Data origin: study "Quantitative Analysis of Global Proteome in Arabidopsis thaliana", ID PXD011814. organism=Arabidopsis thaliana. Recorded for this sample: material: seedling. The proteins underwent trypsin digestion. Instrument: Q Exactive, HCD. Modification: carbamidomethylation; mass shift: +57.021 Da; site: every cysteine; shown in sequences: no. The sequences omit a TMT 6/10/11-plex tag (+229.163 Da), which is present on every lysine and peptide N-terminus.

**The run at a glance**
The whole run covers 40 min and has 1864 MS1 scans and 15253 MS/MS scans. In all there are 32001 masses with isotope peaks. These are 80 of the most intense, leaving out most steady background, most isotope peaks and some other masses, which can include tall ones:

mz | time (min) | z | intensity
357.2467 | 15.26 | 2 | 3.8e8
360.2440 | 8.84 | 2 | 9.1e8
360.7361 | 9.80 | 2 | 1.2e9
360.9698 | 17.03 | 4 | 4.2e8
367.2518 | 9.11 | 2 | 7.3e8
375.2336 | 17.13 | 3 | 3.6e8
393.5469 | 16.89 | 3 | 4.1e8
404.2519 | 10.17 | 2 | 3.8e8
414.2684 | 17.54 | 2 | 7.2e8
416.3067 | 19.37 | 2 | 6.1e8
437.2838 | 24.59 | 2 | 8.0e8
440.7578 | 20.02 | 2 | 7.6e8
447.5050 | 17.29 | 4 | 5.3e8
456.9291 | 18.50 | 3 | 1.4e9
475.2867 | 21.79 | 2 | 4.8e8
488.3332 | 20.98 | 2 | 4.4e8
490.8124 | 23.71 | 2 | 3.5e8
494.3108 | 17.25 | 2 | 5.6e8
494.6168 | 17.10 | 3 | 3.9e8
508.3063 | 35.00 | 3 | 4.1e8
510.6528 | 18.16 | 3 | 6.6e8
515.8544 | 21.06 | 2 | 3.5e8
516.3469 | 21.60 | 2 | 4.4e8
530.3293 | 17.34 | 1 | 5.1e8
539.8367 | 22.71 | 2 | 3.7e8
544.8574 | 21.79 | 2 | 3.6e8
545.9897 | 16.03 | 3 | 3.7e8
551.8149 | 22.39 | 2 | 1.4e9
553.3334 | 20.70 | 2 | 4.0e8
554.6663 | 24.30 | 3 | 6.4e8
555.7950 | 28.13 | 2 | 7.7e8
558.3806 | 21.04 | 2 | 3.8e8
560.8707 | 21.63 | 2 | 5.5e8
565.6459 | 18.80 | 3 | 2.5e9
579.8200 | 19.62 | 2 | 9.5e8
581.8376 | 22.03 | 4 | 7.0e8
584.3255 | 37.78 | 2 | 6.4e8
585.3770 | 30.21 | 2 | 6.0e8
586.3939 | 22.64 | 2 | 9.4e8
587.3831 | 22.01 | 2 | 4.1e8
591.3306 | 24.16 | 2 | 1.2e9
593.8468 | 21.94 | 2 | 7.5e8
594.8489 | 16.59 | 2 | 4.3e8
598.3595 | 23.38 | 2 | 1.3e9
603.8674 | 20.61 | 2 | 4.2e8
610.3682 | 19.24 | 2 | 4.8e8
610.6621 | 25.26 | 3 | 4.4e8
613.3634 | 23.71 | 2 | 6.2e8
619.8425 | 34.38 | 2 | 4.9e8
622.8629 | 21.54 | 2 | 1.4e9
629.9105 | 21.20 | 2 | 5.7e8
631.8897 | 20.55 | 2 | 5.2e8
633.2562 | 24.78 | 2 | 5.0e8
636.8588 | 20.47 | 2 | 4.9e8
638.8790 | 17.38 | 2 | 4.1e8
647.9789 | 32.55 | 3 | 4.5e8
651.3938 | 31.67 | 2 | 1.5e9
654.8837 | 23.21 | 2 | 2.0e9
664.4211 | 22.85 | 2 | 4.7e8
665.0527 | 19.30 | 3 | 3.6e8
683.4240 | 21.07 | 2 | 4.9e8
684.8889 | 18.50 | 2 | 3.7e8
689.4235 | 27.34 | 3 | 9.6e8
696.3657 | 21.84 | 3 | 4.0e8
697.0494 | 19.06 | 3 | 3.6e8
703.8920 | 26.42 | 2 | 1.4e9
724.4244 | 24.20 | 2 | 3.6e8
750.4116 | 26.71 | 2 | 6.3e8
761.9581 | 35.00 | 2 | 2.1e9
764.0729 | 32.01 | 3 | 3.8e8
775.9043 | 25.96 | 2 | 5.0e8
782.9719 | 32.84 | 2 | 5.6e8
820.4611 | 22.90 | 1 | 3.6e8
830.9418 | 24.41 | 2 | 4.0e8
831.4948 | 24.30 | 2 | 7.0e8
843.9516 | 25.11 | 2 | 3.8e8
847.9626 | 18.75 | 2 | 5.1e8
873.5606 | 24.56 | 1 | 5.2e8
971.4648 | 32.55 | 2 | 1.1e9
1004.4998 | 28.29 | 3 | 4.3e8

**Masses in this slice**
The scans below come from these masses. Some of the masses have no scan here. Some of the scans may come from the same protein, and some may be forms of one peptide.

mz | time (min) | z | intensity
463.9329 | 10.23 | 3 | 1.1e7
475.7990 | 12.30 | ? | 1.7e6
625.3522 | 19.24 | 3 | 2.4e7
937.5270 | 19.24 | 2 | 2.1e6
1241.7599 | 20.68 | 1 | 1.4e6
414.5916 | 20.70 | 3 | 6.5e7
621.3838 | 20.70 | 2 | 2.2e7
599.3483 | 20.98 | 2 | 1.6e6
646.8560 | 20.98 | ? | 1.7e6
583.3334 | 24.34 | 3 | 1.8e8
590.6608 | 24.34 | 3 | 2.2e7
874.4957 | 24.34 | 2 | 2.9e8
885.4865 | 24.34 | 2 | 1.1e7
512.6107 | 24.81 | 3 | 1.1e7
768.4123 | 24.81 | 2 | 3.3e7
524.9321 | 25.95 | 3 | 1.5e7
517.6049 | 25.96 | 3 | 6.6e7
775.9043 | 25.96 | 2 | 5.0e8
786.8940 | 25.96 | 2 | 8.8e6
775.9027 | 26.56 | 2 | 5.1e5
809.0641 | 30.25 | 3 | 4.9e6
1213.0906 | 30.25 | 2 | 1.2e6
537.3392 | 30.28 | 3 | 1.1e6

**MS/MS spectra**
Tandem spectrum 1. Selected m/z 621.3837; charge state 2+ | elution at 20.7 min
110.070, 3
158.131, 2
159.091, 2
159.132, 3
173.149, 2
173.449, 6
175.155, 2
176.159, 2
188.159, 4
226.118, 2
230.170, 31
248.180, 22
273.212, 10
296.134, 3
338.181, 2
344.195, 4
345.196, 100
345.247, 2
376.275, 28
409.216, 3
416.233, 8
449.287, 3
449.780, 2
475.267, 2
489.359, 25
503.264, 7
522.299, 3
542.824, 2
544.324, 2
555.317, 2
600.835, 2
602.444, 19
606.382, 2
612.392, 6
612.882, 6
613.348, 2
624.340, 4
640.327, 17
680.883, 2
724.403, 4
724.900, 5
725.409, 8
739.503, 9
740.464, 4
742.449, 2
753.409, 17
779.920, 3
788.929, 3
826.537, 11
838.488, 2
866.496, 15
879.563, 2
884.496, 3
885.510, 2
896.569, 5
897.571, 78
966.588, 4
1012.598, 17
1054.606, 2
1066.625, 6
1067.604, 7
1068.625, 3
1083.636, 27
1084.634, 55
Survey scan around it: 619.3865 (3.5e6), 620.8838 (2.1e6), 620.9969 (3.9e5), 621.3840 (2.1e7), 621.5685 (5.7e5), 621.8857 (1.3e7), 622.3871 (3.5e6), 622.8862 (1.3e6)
Assignment: N[Deamidated]ASHLLK
ID confidence: very high, 99%
Explained peaks:
m/z 110.070: immonium H
m/z 230.170: tag ion
m/z 296.134: internal ASH
m/z 338.181: internal SHL
m/z 345.196: b1
m/z 376.275: y1
m/z 409.216: internal ASHL
m/z 416.233: b2
m/z 449.287: y6 2+
m/z 475.267: a3
m/z 489.359: y2
m/z 503.264: b3
m/z 602.444: y3
m/z 640.327: b4
m/z 725.409: a5
m/z 739.503: y4
m/z 753.409: b5
m/z 826.537: y5
m/z 866.496: b6
m/z 879.563: y6-H2O
m/z 897.571: y6

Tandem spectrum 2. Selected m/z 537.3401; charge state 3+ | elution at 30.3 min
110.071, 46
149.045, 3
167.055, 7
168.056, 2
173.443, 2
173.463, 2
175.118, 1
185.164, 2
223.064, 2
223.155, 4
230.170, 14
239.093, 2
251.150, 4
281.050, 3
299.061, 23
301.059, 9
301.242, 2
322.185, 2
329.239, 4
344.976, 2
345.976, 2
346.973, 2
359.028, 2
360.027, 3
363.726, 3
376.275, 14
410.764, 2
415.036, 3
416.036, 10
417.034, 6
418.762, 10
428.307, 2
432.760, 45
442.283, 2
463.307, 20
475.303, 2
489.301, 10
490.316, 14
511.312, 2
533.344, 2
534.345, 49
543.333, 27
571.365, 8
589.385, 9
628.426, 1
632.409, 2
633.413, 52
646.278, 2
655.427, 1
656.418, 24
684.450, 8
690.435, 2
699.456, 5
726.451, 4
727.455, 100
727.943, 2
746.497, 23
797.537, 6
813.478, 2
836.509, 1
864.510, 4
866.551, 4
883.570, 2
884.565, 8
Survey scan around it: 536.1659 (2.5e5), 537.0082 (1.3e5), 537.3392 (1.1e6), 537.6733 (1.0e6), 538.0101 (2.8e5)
Assignment: VVDLAHLVASK
ID confidence: very high, 99%
Explained peaks:
m/z 110.071: immonium H
m/z 223.155: y2-H2O 2+
m/z 230.170: tag ion
m/z 251.150: internal HL
m/z 301.242: a1
m/z 322.185: internal LAH
m/z 329.239: b1
m/z 376.275: y1
m/z 428.307: b2
m/z 432.760: b6 2+
m/z 442.283: y6 2+
m/z 463.307: y2
m/z 489.301: b7 2+
m/z 534.345: y3
m/z 543.333: b3
m/z 628.426: a4
m/z 633.413: y4
m/z 656.418: b4
m/z 699.456: a5
m/z 727.455: b5
m/z 746.497: y5
m/z 864.510: b6

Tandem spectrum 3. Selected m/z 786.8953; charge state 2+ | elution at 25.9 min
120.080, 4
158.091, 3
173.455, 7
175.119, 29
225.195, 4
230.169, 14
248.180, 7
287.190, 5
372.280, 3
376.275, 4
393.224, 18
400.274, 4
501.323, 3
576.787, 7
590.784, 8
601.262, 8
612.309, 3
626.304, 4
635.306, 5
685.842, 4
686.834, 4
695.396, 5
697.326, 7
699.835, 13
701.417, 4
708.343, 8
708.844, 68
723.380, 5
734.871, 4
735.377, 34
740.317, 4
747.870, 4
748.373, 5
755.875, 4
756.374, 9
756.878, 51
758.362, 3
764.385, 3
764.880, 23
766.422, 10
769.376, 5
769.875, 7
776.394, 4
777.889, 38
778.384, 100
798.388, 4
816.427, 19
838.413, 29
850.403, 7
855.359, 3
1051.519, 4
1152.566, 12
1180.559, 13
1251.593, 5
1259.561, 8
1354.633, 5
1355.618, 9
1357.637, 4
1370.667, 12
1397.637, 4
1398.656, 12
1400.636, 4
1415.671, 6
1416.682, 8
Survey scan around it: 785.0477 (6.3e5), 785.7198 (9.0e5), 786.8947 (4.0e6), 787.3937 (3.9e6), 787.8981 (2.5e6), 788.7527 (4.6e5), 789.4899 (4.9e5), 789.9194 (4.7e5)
Assignment: GLTAEDVNEAFR plus a sodium ion in place of a proton (+21.982 Da), site not determined
ID confidence: high, 90%
Explained peaks:
m/z 120.080: immonium F
m/z 158.091: y1-NH3
m/z 175.119: y1
m/z 230.169: tag ion
m/z 287.190: b1
m/z 372.280: a2
m/z 393.224: y3
m/z 400.274: b2
m/z 501.323: b3
m/z 723.380: b5
m/z 735.377: y6
m/z 777.889: p-H2O 2+
m/z 778.384: p-NH3 2+
m/z 838.413: b6
m/z 850.403: y7
m/z 1051.519: b8
m/z 1152.566: a9
m/z 1180.559: b9
m/z 1251.593: b10
m/z 1370.667: a11
m/z 1398.656: b11

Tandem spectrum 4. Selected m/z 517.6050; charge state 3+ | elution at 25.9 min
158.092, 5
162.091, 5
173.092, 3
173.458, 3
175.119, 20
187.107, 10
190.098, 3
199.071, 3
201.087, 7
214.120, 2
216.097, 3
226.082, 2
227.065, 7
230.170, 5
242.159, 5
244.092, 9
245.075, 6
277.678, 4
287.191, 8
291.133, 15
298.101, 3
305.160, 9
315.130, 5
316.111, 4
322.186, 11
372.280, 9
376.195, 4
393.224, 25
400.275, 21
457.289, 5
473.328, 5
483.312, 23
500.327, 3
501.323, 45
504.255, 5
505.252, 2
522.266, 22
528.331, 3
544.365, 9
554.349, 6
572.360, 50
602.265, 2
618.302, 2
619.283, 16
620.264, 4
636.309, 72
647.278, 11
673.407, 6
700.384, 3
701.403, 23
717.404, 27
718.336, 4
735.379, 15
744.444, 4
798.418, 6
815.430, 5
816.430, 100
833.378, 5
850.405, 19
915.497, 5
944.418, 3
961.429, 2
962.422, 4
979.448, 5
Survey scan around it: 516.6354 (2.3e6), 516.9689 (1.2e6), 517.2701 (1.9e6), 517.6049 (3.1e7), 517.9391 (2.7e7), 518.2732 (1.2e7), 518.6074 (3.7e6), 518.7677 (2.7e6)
Compared with scan 3, this peptide measures about 21.98 Da lighter. Recurring here: that scan's b1, b2, b3, y1, y3, y6 and y7. Moved by the same mass: that scan's b5 to 701.403, b6 to 816.430.
Assignment: GLTAEDVNEAFR
ID confidence: very high, 99%
Explained peaks:
m/z 158.092: y1-NH3
m/z 173.092: internal TA
m/z 175.119: y1
m/z 201.087: internal AE
m/z 214.120: internal VN
m/z 216.097: internal NE-CO
m/z 226.082: internal NE-H2O
m/z 227.065: internal ED-H2O
m/z 230.170: tag ion
m/z 244.092: internal NE
m/z 245.075: internal ED
m/z 287.191: b1
m/z 298.101: internal AED-H2O
m/z 305.160: y2-NH3
m/z 315.130: internal NEA
m/z 316.111: internal AED
m/z 322.186: y2
m/z 372.280: a2
m/z 376.195: y3-NH3
m/z 393.224: y3
m/z 400.275: b2
m/z 473.328: a3
m/z 483.312: b3-H2O
m/z 501.323: b3
m/z 504.255: y4-H2O
m/z 522.266: y4
m/z 544.365: a4
m/z 554.349: b4-H2O
m/z 572.360: b4
m/z 618.302: y5-H2O
m/z 619.283: y5-NH3
m/z 636.309: y5
m/z 673.407: a5
m/z 701.403: b5
m/z 735.379: y6
m/z 798.418: b6-H2O
m/z 816.430: b6
m/z 833.378: y7-NH3
m/z 850.405: y7
m/z 915.497: b7
m/z 961.429: y8-H2O
m/z 962.422: y8-NH3
m/z 979.448: y8

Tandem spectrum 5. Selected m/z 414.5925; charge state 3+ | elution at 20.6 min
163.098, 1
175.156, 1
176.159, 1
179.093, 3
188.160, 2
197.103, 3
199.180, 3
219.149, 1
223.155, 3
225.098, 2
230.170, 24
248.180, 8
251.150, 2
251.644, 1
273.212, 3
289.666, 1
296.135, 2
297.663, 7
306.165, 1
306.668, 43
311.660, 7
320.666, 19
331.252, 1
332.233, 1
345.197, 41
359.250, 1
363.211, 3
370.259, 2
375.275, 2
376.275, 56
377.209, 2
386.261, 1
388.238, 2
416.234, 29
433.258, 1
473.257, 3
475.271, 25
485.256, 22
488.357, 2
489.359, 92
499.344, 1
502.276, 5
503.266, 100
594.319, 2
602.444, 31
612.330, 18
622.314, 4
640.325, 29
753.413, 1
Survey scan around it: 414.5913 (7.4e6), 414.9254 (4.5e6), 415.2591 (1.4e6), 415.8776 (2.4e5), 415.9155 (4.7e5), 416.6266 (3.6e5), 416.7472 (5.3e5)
The same neutral mass as scan 1, at another charge and at about the same time. The peaks in common include that scan's b1, b2, b3, b4, b5, y1, y2 and y3.
Assignment: N[Deamidated]ASHLLK
ID confidence: very high, 99%
Explained peaks:
m/z 197.103: internal SH-CO
m/z 223.155: internal HL-CO
m/z 225.098: internal SH
m/z 230.170: tag ion
m/z 251.150: internal HL
m/z 296.135: internal ASH
m/z 311.660: b4-H2O 2+
m/z 320.666: b4 2+
m/z 345.197: b1
m/z 359.250: y1-NH3
m/z 370.259: y4 2+
m/z 376.275: y1
m/z 377.209: b5 2+
m/z 388.238: a2
m/z 416.234: b2
m/z 475.271: a3
m/z 485.256: b3-H2O
m/z 489.359: y2
m/z 503.266: b3
m/z 602.444: y3
m/z 612.330: a4
m/z 622.314: b4-H2O
m/z 640.325: b4
m/z 753.413: b5

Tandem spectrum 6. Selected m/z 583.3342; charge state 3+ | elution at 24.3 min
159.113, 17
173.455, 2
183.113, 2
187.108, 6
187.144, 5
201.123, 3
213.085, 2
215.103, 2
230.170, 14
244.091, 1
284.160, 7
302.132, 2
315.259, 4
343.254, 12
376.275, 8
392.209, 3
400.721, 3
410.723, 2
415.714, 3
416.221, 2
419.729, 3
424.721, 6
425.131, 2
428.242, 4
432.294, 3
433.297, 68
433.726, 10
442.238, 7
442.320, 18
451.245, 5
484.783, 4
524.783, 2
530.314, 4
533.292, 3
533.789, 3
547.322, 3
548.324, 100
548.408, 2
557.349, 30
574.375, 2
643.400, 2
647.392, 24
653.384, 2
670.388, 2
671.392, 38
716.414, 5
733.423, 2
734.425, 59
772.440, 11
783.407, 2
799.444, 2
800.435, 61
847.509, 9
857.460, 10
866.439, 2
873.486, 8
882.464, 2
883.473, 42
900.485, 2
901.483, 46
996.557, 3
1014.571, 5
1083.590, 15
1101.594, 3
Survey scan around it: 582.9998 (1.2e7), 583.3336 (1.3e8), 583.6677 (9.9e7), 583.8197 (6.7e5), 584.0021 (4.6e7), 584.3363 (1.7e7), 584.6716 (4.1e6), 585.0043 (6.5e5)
Assignment: IVDNETISVDGK
ID confidence: very high, 99%
Explained peaks:
m/z 159.113: internal SV-CO
m/z 183.113: internal IS-H2O
m/z 187.108: internal SV
m/z 201.123: internal IS
m/z 215.103: internal VD
m/z 230.170: tag ion
m/z 244.091: internal NE
m/z 302.132: internal SVD
m/z 315.259: a1
m/z 343.254: b1
m/z 376.275: y1
m/z 433.297: y2
m/z 442.320: b2
m/z 530.314: y3-H2O
m/z 548.324: y3
m/z 557.349: b3
m/z 643.400: a4
m/z 647.392: y4
m/z 653.384: b4-H2O
m/z 671.392: b4
m/z 716.414: y5-H2O
m/z 734.425: y5
m/z 772.440: a5
m/z 783.407: b5-NH3
m/z 800.435: b5
m/z 847.509: y6
m/z 873.486: a6
m/z 883.473: b6-H2O
m/z 901.483: b6
m/z 996.557: b7-H2O
m/z 1014.571: b7
m/z 1083.590: b8-H2O
m/z 1101.594: b8

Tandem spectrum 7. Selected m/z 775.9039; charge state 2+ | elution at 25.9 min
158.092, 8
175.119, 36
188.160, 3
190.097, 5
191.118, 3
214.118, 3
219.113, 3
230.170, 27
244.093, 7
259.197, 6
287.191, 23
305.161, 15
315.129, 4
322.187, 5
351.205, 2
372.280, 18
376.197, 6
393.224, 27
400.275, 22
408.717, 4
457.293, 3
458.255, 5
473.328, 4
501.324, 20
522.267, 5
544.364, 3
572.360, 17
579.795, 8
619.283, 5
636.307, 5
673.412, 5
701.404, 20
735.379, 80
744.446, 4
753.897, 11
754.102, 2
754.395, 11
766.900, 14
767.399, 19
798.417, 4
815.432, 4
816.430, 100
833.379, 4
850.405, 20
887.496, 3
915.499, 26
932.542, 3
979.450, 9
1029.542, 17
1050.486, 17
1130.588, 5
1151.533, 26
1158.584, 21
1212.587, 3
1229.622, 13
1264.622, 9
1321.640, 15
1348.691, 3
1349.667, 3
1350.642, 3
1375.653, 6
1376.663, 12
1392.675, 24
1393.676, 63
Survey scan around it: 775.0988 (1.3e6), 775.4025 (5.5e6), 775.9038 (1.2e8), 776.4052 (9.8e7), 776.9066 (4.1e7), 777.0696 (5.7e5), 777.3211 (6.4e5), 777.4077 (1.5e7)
Same neutral mass as scan 4, in a different charge state and at about the same time. Shared peaks include scan 4's y1, y2, y3, y4, y5, y6, y7 and y8.
Assignment: GLTAEDVNEAFR
ID confidence: very high, 99%
Explained peaks:
m/z 158.092: y1-NH3
m/z 175.119: y1
m/z 191.118: internal AF-CO
m/z 214.118: internal VN
m/z 219.113: internal AF
m/z 230.170: tag ion
m/z 244.093: internal NE
m/z 259.197: a1
m/z 287.191: b1
m/z 305.161: y2-NH3
m/z 315.129: internal NEA
m/z 322.187: y2
m/z 372.280: a2
m/z 376.197: y3-NH3
m/z 393.224: y3
m/z 400.275: b2
m/z 473.328: a3
m/z 501.324: b3
m/z 522.267: y4
m/z 544.364: a4
m/z 572.360: b4
m/z 619.283: y5-NH3
m/z 636.307: y5
m/z 673.412: a5
m/z 701.404: b5
m/z 735.379: y6
m/z 766.900: p-H2O 2+
m/z 767.399: p-NH3 2+
m/z 798.417: b6-H2O
m/z 816.430: b6
m/z 833.379: y7-NH3
m/z 850.405: y7
m/z 915.499: b7
m/z 979.450: y8
m/z 1029.542: b8
m/z 1050.486: y9
m/z 1130.588: a9
m/z 1151.533: y10
m/z 1158.584: b9
m/z 1212.587: b10-NH3
m/z 1229.622: b10
m/z 1264.622: y11

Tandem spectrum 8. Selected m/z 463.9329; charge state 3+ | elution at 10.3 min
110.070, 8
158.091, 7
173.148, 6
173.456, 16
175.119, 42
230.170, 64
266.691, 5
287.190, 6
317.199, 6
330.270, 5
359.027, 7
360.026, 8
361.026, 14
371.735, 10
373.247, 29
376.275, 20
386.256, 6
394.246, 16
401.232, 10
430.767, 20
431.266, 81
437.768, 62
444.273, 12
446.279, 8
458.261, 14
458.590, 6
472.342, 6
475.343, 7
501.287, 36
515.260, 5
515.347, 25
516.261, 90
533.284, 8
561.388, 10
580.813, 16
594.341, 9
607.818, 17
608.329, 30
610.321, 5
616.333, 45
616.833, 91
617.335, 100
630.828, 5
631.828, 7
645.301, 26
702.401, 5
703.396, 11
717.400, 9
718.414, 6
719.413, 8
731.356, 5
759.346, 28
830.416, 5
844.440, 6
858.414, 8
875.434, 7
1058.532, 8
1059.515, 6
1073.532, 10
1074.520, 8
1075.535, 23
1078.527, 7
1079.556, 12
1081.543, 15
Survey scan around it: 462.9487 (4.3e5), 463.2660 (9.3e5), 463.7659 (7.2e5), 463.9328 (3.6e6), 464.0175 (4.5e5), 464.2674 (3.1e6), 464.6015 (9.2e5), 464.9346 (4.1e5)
Assignment: GNDENVKR
ID confidence: very high, 99%
Explained peaks:
m/z 158.091: y1-NH3
m/z 175.119: y1
m/z 230.170: tag ion
m/z 266.691: y2 2+
m/z 287.190: b1
m/z 373.247: y4 2+
m/z 401.232: b2
m/z 437.768: y5 2+
m/z 458.261: p-NH3 3+
m/z 515.347: y2-NH3
m/z 516.261: b3
m/z 645.301: b4
m/z 759.346: b5
m/z 830.416: a6
m/z 858.414: b6

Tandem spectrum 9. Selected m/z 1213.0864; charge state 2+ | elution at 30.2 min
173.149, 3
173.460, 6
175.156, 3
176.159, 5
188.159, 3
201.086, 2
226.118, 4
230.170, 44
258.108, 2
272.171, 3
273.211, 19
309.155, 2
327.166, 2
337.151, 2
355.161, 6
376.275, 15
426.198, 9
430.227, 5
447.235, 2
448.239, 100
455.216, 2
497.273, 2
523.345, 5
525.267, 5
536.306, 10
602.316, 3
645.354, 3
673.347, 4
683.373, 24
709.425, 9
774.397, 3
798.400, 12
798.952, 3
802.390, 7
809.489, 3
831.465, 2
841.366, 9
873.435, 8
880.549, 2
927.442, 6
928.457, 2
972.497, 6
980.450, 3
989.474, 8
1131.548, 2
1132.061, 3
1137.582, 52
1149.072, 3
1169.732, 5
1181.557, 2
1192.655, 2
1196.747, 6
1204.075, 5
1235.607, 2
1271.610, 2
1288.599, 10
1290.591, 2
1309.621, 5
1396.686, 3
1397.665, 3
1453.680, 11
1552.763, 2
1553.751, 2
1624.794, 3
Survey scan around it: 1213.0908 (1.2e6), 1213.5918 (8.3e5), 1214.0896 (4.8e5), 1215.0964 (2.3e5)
Assignment: W[Dioxidation]PGAEAVGSGDPLEDFCK
ID confidence: high, 90%
Explained peaks:
m/z 201.086: internal AE
m/z 226.118: internal PGA
m/z 230.170: tag ion
m/z 258.108: internal GAE
m/z 355.161: internal PGAE
m/z 376.275: y1
m/z 426.198: internal PGAEA
m/z 448.239: b1
m/z 455.216: internal DPLE
m/z 525.267: internal PGAEAV
m/z 536.306: y2
m/z 602.316: b3
m/z 645.354: a4
m/z 673.347: b4
m/z 683.373: y3
m/z 774.397: a5
m/z 798.400: y4
m/z 802.390: b5
m/z 873.435: b6
m/z 927.442: y5
m/z 972.497: b7
m/z 989.474: y17 2+
m/z 1137.582: y7
m/z 1204.075: p-H2O 2+
m/z 1288.599: b11
m/z 1309.621: y9
m/z 1453.680: y11

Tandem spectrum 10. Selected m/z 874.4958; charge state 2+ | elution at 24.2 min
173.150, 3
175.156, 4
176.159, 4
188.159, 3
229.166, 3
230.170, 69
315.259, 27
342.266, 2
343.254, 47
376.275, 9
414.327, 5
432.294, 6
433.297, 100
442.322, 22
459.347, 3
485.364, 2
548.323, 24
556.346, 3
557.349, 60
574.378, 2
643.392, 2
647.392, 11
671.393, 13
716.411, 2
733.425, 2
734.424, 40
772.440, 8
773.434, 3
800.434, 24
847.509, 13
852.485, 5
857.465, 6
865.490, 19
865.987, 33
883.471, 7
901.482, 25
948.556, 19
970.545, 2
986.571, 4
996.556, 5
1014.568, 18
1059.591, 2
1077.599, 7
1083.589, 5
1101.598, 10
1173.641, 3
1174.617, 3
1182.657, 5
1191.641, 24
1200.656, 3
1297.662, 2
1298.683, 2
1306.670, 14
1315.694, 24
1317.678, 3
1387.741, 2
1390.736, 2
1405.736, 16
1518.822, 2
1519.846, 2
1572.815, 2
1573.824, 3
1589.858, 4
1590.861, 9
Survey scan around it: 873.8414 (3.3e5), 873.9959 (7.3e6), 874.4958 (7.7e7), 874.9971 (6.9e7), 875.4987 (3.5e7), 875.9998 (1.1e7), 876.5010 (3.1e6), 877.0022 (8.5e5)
The same neutral mass as scan 6, in a different charge state and at about the same time. Recurring here: scan 6's b7, b8, y1, y2, y3, y4, y5 and y6.
Assignment: IVDNETISVDGK
ID confidence: very high, 99%
Explained peaks:
m/z 230.170: tag ion
m/z 315.259: a1
m/z 343.254: b1
m/z 376.275: y1
m/z 414.327: a2
m/z 433.297: y2
m/z 442.322: b2
m/z 548.323: y3
m/z 557.349: b3
m/z 647.392: y4
m/z 671.393: b4
m/z 716.411: y5-H2O
m/z 734.424: y5
m/z 772.440: a5
m/z 800.434: b5
m/z 847.509: y6
m/z 865.490: p-H2O 2+
m/z 865.987: p-NH3 2+
m/z 883.471: b6-H2O
m/z 901.482: b6
m/z 948.556: y7
m/z 986.571: a7
m/z 996.556: b7-H2O
m/z 1014.568: b7
m/z 1059.591: y8-H2O
m/z 1077.599: y8
m/z 1083.589: b8-H2O
m/z 1101.598: b8
m/z 1173.641: y9-H2O
m/z 1174.617: y9-NH3
m/z 1182.657: b9-H2O
m/z 1191.641: y9
m/z 1200.656: b9
m/z 1306.670: y10
m/z 1315.694: b10
m/z 1405.736: y11

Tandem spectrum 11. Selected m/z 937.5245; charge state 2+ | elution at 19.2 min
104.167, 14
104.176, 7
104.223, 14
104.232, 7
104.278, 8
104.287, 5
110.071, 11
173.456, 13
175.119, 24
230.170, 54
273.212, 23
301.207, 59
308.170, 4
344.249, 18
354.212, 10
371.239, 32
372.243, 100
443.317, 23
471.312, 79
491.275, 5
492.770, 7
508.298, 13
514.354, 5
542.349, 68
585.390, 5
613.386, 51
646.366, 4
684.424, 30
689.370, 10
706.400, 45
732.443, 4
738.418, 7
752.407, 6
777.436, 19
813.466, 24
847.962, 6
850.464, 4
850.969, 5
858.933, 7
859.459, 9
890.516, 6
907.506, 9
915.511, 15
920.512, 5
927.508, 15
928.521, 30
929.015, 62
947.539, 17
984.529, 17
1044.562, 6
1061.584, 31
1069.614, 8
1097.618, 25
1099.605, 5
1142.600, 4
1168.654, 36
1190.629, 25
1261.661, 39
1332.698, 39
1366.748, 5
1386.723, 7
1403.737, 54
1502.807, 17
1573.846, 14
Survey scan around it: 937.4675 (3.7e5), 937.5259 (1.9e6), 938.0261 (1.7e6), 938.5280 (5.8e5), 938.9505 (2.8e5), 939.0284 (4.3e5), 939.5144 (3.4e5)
Assignment: AAVAAAENGLAPTHPVR
ID confidence: very high, 99%
Explained peaks:
m/z 110.071: immonium H
m/z 175.119: y1
m/z 230.170: tag ion
m/z 273.212: a1
m/z 301.207: b1
m/z 344.249: a2
m/z 354.212: y3-NH3
m/z 371.239: y3
m/z 372.243: b2
m/z 443.317: a3
m/z 471.312: b3
m/z 491.275: y4-NH3
m/z 508.298: y4
m/z 514.354: a4
m/z 542.349: b4
m/z 585.390: a5
m/z 613.386: b5
m/z 684.424: b6
m/z 689.370: y6-NH3
m/z 706.400: y6
m/z 752.407: b14 2+
m/z 777.436: y7
m/z 813.466: b7
m/z 850.464: b16 2+
m/z 850.969: b16 2+ iso1
m/z 890.516: y8
m/z 927.508: b8
m/z 928.521: p-H2O 2+
m/z 929.015: p-NH3 2+
m/z 947.539: y9
m/z 984.529: b9
m/z 1044.562: y10-NH3
m/z 1061.584: y10
m/z 1069.614: a10
m/z 1097.618: b10
m/z 1168.654: b11
m/z 1190.629: y11
m/z 1261.661: y12
m/z 1332.698: y13
m/z 1366.748: b13
m/z 1403.737: y14
m/z 1502.807: y15
m/z 1573.846: y16

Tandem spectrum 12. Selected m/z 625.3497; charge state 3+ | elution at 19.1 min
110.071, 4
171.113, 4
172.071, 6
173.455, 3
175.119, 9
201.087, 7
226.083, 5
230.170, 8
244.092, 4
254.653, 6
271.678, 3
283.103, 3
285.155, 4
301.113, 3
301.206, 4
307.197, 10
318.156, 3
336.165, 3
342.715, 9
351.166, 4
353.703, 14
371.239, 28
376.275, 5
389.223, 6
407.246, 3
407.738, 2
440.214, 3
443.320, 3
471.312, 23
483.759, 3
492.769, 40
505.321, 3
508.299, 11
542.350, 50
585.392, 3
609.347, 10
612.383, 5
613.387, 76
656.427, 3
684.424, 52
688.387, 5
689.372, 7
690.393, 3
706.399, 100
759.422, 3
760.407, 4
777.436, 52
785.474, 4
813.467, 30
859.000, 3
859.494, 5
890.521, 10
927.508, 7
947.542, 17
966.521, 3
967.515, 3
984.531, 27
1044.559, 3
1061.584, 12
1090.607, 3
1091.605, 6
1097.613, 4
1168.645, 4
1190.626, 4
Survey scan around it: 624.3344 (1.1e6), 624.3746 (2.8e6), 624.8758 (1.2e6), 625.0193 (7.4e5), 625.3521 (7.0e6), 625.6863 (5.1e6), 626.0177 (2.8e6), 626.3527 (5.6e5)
Same neutral mass as scan 11, in a different charge state and at about the same time. Recurring here: scan 11's y3, y4, y6, y7, y8, y9, y10 and y11.
Assignment: AAVAAAENGLAPTHPVR
ID confidence: very high, 99%
Explained peaks:
m/z 110.071: immonium H
m/z 171.113: internal AV
m/z 172.071: internal NG
m/z 175.119: y1
m/z 201.087: internal AE
m/z 226.083: internal EN-H2O
m/z 230.170: tag ion
m/z 244.092: internal EN
m/z 254.653: y4 2+
m/z 283.103: internal ENG-H2O
m/z 285.155: internal NGL
m/z 301.113: internal ENG
m/z 301.206: b1
m/z 318.156: internal PTH-H2O
m/z 336.165: internal PTH
m/z 353.703: y6 2+
m/z 371.239: y3
m/z 389.223: y7 2+
m/z 443.320: a3
m/z 471.312: b3
m/z 508.299: y4
m/z 542.350: b4
m/z 585.392: a5
m/z 609.347: y5
m/z 613.387: b5
m/z 656.427: a6
m/z 684.424: b6
m/z 688.387: y6-H2O
m/z 689.372: y6-NH3
m/z 706.399: y6
m/z 759.422: y7-H2O
m/z 760.407: y7-NH3
m/z 777.436: y7
m/z 785.474: a7
m/z 813.467: b7
m/z 890.521: y8
m/z 927.508: b8
m/z 947.542: y9
m/z 966.521: b9-H2O
m/z 984.531: b9
m/z 1044.559: y10-NH3
m/z 1061.584: y10
m/z 1097.613: b10
m/z 1168.645: b11
m/z 1190.626: y11

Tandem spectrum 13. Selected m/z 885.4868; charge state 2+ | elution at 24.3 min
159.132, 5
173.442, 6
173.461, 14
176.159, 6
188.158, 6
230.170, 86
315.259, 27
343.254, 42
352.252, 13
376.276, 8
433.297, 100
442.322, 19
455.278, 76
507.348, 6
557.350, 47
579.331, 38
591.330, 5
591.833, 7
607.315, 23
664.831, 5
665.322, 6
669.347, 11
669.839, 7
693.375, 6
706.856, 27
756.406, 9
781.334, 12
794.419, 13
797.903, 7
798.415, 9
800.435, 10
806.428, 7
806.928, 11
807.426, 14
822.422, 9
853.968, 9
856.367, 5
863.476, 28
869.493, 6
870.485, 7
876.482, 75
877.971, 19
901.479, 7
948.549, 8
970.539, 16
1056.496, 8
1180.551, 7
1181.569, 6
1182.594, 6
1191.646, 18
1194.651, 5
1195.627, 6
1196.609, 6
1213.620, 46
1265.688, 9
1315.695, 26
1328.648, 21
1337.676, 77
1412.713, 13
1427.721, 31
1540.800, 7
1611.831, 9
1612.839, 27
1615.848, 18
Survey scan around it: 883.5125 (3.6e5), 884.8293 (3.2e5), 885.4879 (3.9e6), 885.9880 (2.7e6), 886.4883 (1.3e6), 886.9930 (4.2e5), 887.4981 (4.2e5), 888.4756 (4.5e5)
Compared with scan 6, this peptide measures about 21.98 Da heavier. Recurring here: that scan's b1, b2, b3, b5, b6, y1 and y2. Shifted by that mass: scan 6's y5 to 756.406, y6 to 869.493.
Assignment: IVDNETISVDGK plus a sodium ion in place of a proton (+21.982 Da), site not determined
ID confidence: high, 90%
Explained peaks:
m/z 230.170: tag ion
m/z 315.259: a1
m/z 343.254: b1
m/z 376.276: y1
m/z 433.297: y2
m/z 442.322: b2
m/z 557.350: b3
m/z 607.315: y9 2+
m/z 664.831: y10 2+
m/z 756.406: y5
m/z 800.435: b5
m/z 869.493: y6
m/z 876.482: p-H2O 2+
m/z 901.479: b6
m/z 970.539: y7
m/z 1213.620: y9
m/z 1328.648: y10
m/z 1337.676: b10
m/z 1427.721: y11

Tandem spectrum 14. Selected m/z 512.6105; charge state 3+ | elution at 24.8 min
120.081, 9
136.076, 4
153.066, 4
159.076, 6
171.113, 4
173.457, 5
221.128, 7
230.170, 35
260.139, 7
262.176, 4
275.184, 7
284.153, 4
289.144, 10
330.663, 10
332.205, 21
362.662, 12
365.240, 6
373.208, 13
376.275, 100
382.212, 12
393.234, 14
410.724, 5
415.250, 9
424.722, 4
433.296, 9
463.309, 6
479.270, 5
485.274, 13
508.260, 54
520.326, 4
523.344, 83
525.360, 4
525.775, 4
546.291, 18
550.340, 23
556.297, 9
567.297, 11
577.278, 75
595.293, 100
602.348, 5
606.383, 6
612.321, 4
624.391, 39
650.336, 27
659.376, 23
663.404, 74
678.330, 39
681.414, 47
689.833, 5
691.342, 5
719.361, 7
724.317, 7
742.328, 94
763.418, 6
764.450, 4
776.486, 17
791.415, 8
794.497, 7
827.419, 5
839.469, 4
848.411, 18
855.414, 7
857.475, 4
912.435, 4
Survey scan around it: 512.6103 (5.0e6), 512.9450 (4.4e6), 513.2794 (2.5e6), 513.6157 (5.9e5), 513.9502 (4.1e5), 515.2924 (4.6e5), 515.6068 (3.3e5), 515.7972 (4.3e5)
Assignment: YDSM[Oxidation]LGTFK
ID confidence: very high, 99%
Explained peaks:
m/z 120.081: immonium F
m/z 136.076: immonium Y
m/z 159.076: internal GT
m/z 171.113: internal LG
m/z 230.170: tag ion
m/z 262.176: y2 2+
m/z 332.205: y4-H2O 2+
m/z 365.240: a1
m/z 376.275: y1
m/z 393.234: b1
m/z 508.260: b2
m/z 523.344: y2
m/z 567.297: a3
m/z 577.278: b3-H2O
m/z 595.293: b3
m/z 606.383: y3-H2O
m/z 624.391: y3
m/z 663.404: y4-H2O
m/z 678.330: b4-CH4SO
m/z 681.414: y4
m/z 724.317: b4-H2O
m/z 742.328: b4
m/z 776.486: y5-H2O
m/z 791.415: b5-CH4SO
m/z 794.497: y5
m/z 827.419: a5
m/z 855.414: b5
m/z 912.435: b6

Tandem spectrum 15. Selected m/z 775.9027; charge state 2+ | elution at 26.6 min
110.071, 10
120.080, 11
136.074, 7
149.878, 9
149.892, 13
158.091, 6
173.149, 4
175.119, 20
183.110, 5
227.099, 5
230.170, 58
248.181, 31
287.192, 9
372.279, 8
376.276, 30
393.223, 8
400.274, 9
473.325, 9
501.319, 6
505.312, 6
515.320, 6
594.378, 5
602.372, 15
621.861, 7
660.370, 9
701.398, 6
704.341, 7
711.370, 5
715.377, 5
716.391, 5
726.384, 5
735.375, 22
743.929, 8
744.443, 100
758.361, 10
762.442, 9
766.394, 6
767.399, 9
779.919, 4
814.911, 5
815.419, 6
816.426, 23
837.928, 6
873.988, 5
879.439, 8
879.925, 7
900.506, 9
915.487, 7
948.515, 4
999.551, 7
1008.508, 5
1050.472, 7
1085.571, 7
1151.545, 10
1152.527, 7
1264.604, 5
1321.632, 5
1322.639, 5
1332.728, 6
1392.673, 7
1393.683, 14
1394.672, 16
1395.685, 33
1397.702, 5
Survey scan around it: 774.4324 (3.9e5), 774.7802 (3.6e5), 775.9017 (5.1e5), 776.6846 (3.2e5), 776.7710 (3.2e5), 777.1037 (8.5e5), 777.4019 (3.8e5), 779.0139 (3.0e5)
Same neutral mass as scan 4, in a different charge state. Recurring here: scan 4's b2, b3, b5, b6, b7, y1, y3 and y6.
Assignment: GLTAEDVNEAFR
ID confidence: very high, 99%
Explained peaks:
m/z 120.080: immonium F
m/z 158.091: y1-NH3
m/z 175.119: y1
m/z 230.170: tag ion
m/z 287.192: b1
m/z 372.279: a2
m/z 393.223: y3
m/z 400.274: b2
m/z 473.325: a3
m/z 501.319: b3
m/z 701.398: b5
m/z 735.375: y6
m/z 767.399: p-NH3 2+
m/z 816.426: b6
m/z 915.487: b7
m/z 1050.472: y9
m/z 1151.545: y10
m/z 1264.604: y11

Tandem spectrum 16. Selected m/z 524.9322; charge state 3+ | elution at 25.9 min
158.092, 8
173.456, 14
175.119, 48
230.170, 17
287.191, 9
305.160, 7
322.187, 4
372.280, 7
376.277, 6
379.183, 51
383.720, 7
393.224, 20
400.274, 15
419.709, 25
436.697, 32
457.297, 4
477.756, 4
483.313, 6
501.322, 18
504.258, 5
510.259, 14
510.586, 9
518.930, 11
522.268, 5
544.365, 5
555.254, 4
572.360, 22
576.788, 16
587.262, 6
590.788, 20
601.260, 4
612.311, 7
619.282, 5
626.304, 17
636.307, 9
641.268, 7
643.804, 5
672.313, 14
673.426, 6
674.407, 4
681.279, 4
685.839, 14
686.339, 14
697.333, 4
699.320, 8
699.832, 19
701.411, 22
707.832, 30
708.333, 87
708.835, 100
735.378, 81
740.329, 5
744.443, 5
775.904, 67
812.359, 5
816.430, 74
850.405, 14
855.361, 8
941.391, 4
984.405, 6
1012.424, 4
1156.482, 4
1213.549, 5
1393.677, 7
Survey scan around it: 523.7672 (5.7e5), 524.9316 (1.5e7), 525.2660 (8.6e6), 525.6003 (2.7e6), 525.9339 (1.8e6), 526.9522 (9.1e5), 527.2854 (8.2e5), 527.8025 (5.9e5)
Assignment: not identified

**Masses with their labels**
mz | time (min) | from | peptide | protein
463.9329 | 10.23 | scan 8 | GNDENVKR | GRF10
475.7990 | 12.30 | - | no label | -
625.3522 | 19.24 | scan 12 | AAVAAAENGLAPTHPVR | GRF10
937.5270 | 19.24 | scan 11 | AAVAAAENGLAPTHPVR | GRF10
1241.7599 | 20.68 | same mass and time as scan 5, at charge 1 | N[Deamidated]ASHLLK | GAPB
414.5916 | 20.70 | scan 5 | N[Deamidated]ASHLLK | GAPB
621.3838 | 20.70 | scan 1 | N[Deamidated]ASHLLK | GAPB
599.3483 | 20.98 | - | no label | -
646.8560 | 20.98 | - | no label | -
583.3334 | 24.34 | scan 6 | IVDNETISVDGK | GAPB
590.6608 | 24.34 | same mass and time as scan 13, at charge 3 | IVDNETISVDGK plus a sodium ion in place of a proton (+21.982 Da), site not determined | GAPB
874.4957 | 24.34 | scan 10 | IVDNETISVDGK | GAPB
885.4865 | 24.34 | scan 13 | IVDNETISVDGK, carrying a sodium ion in place of a proton (+21.982 Da) at an undetermined site | GAPB
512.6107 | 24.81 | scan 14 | YDSM[Oxidation]LGTFK | GAPB
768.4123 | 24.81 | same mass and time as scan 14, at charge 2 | YDSM[Oxidation]LGTFK | GAPB
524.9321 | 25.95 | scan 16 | no label | -
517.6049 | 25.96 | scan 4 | GLTAEDVNEAFR | GAPB
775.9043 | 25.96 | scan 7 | GLTAEDVNEAFR | GAPB
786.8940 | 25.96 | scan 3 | GLTAEDVNEAFR with a sodium ion in place of a proton (+21.982 Da) (unlocalised) | GAPB
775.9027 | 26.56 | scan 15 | GLTAEDVNEAFR | GAPB
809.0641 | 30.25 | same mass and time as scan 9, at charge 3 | W[Dioxidation]PGAEAVGSGDPLEDFCK | GAPB
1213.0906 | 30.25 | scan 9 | W[Dioxidation]PGAEAVGSGDPLEDFCK | GAPB
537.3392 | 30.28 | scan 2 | VVDLAHLVASK | GAPB

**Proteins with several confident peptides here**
- Scans 1, 2, 3, 4, 5, 6, 7, 9, 10, 13, 14 and 15: 6 peptides of Glyceraldehyde-3-phosphate dehydrogenase GAPB, chloroplastic (GAPB, P25857). These scans cover residues 121-136, 141-152, 335-346 and 407-435 of its 447 residues.
- Scans 8, 11 and 12: 2 peptides of 14-3-3-like protein GF14 epsilon (GRF10, P48347). These scans cover residues 75-82 and 155-171 of its 254 residues.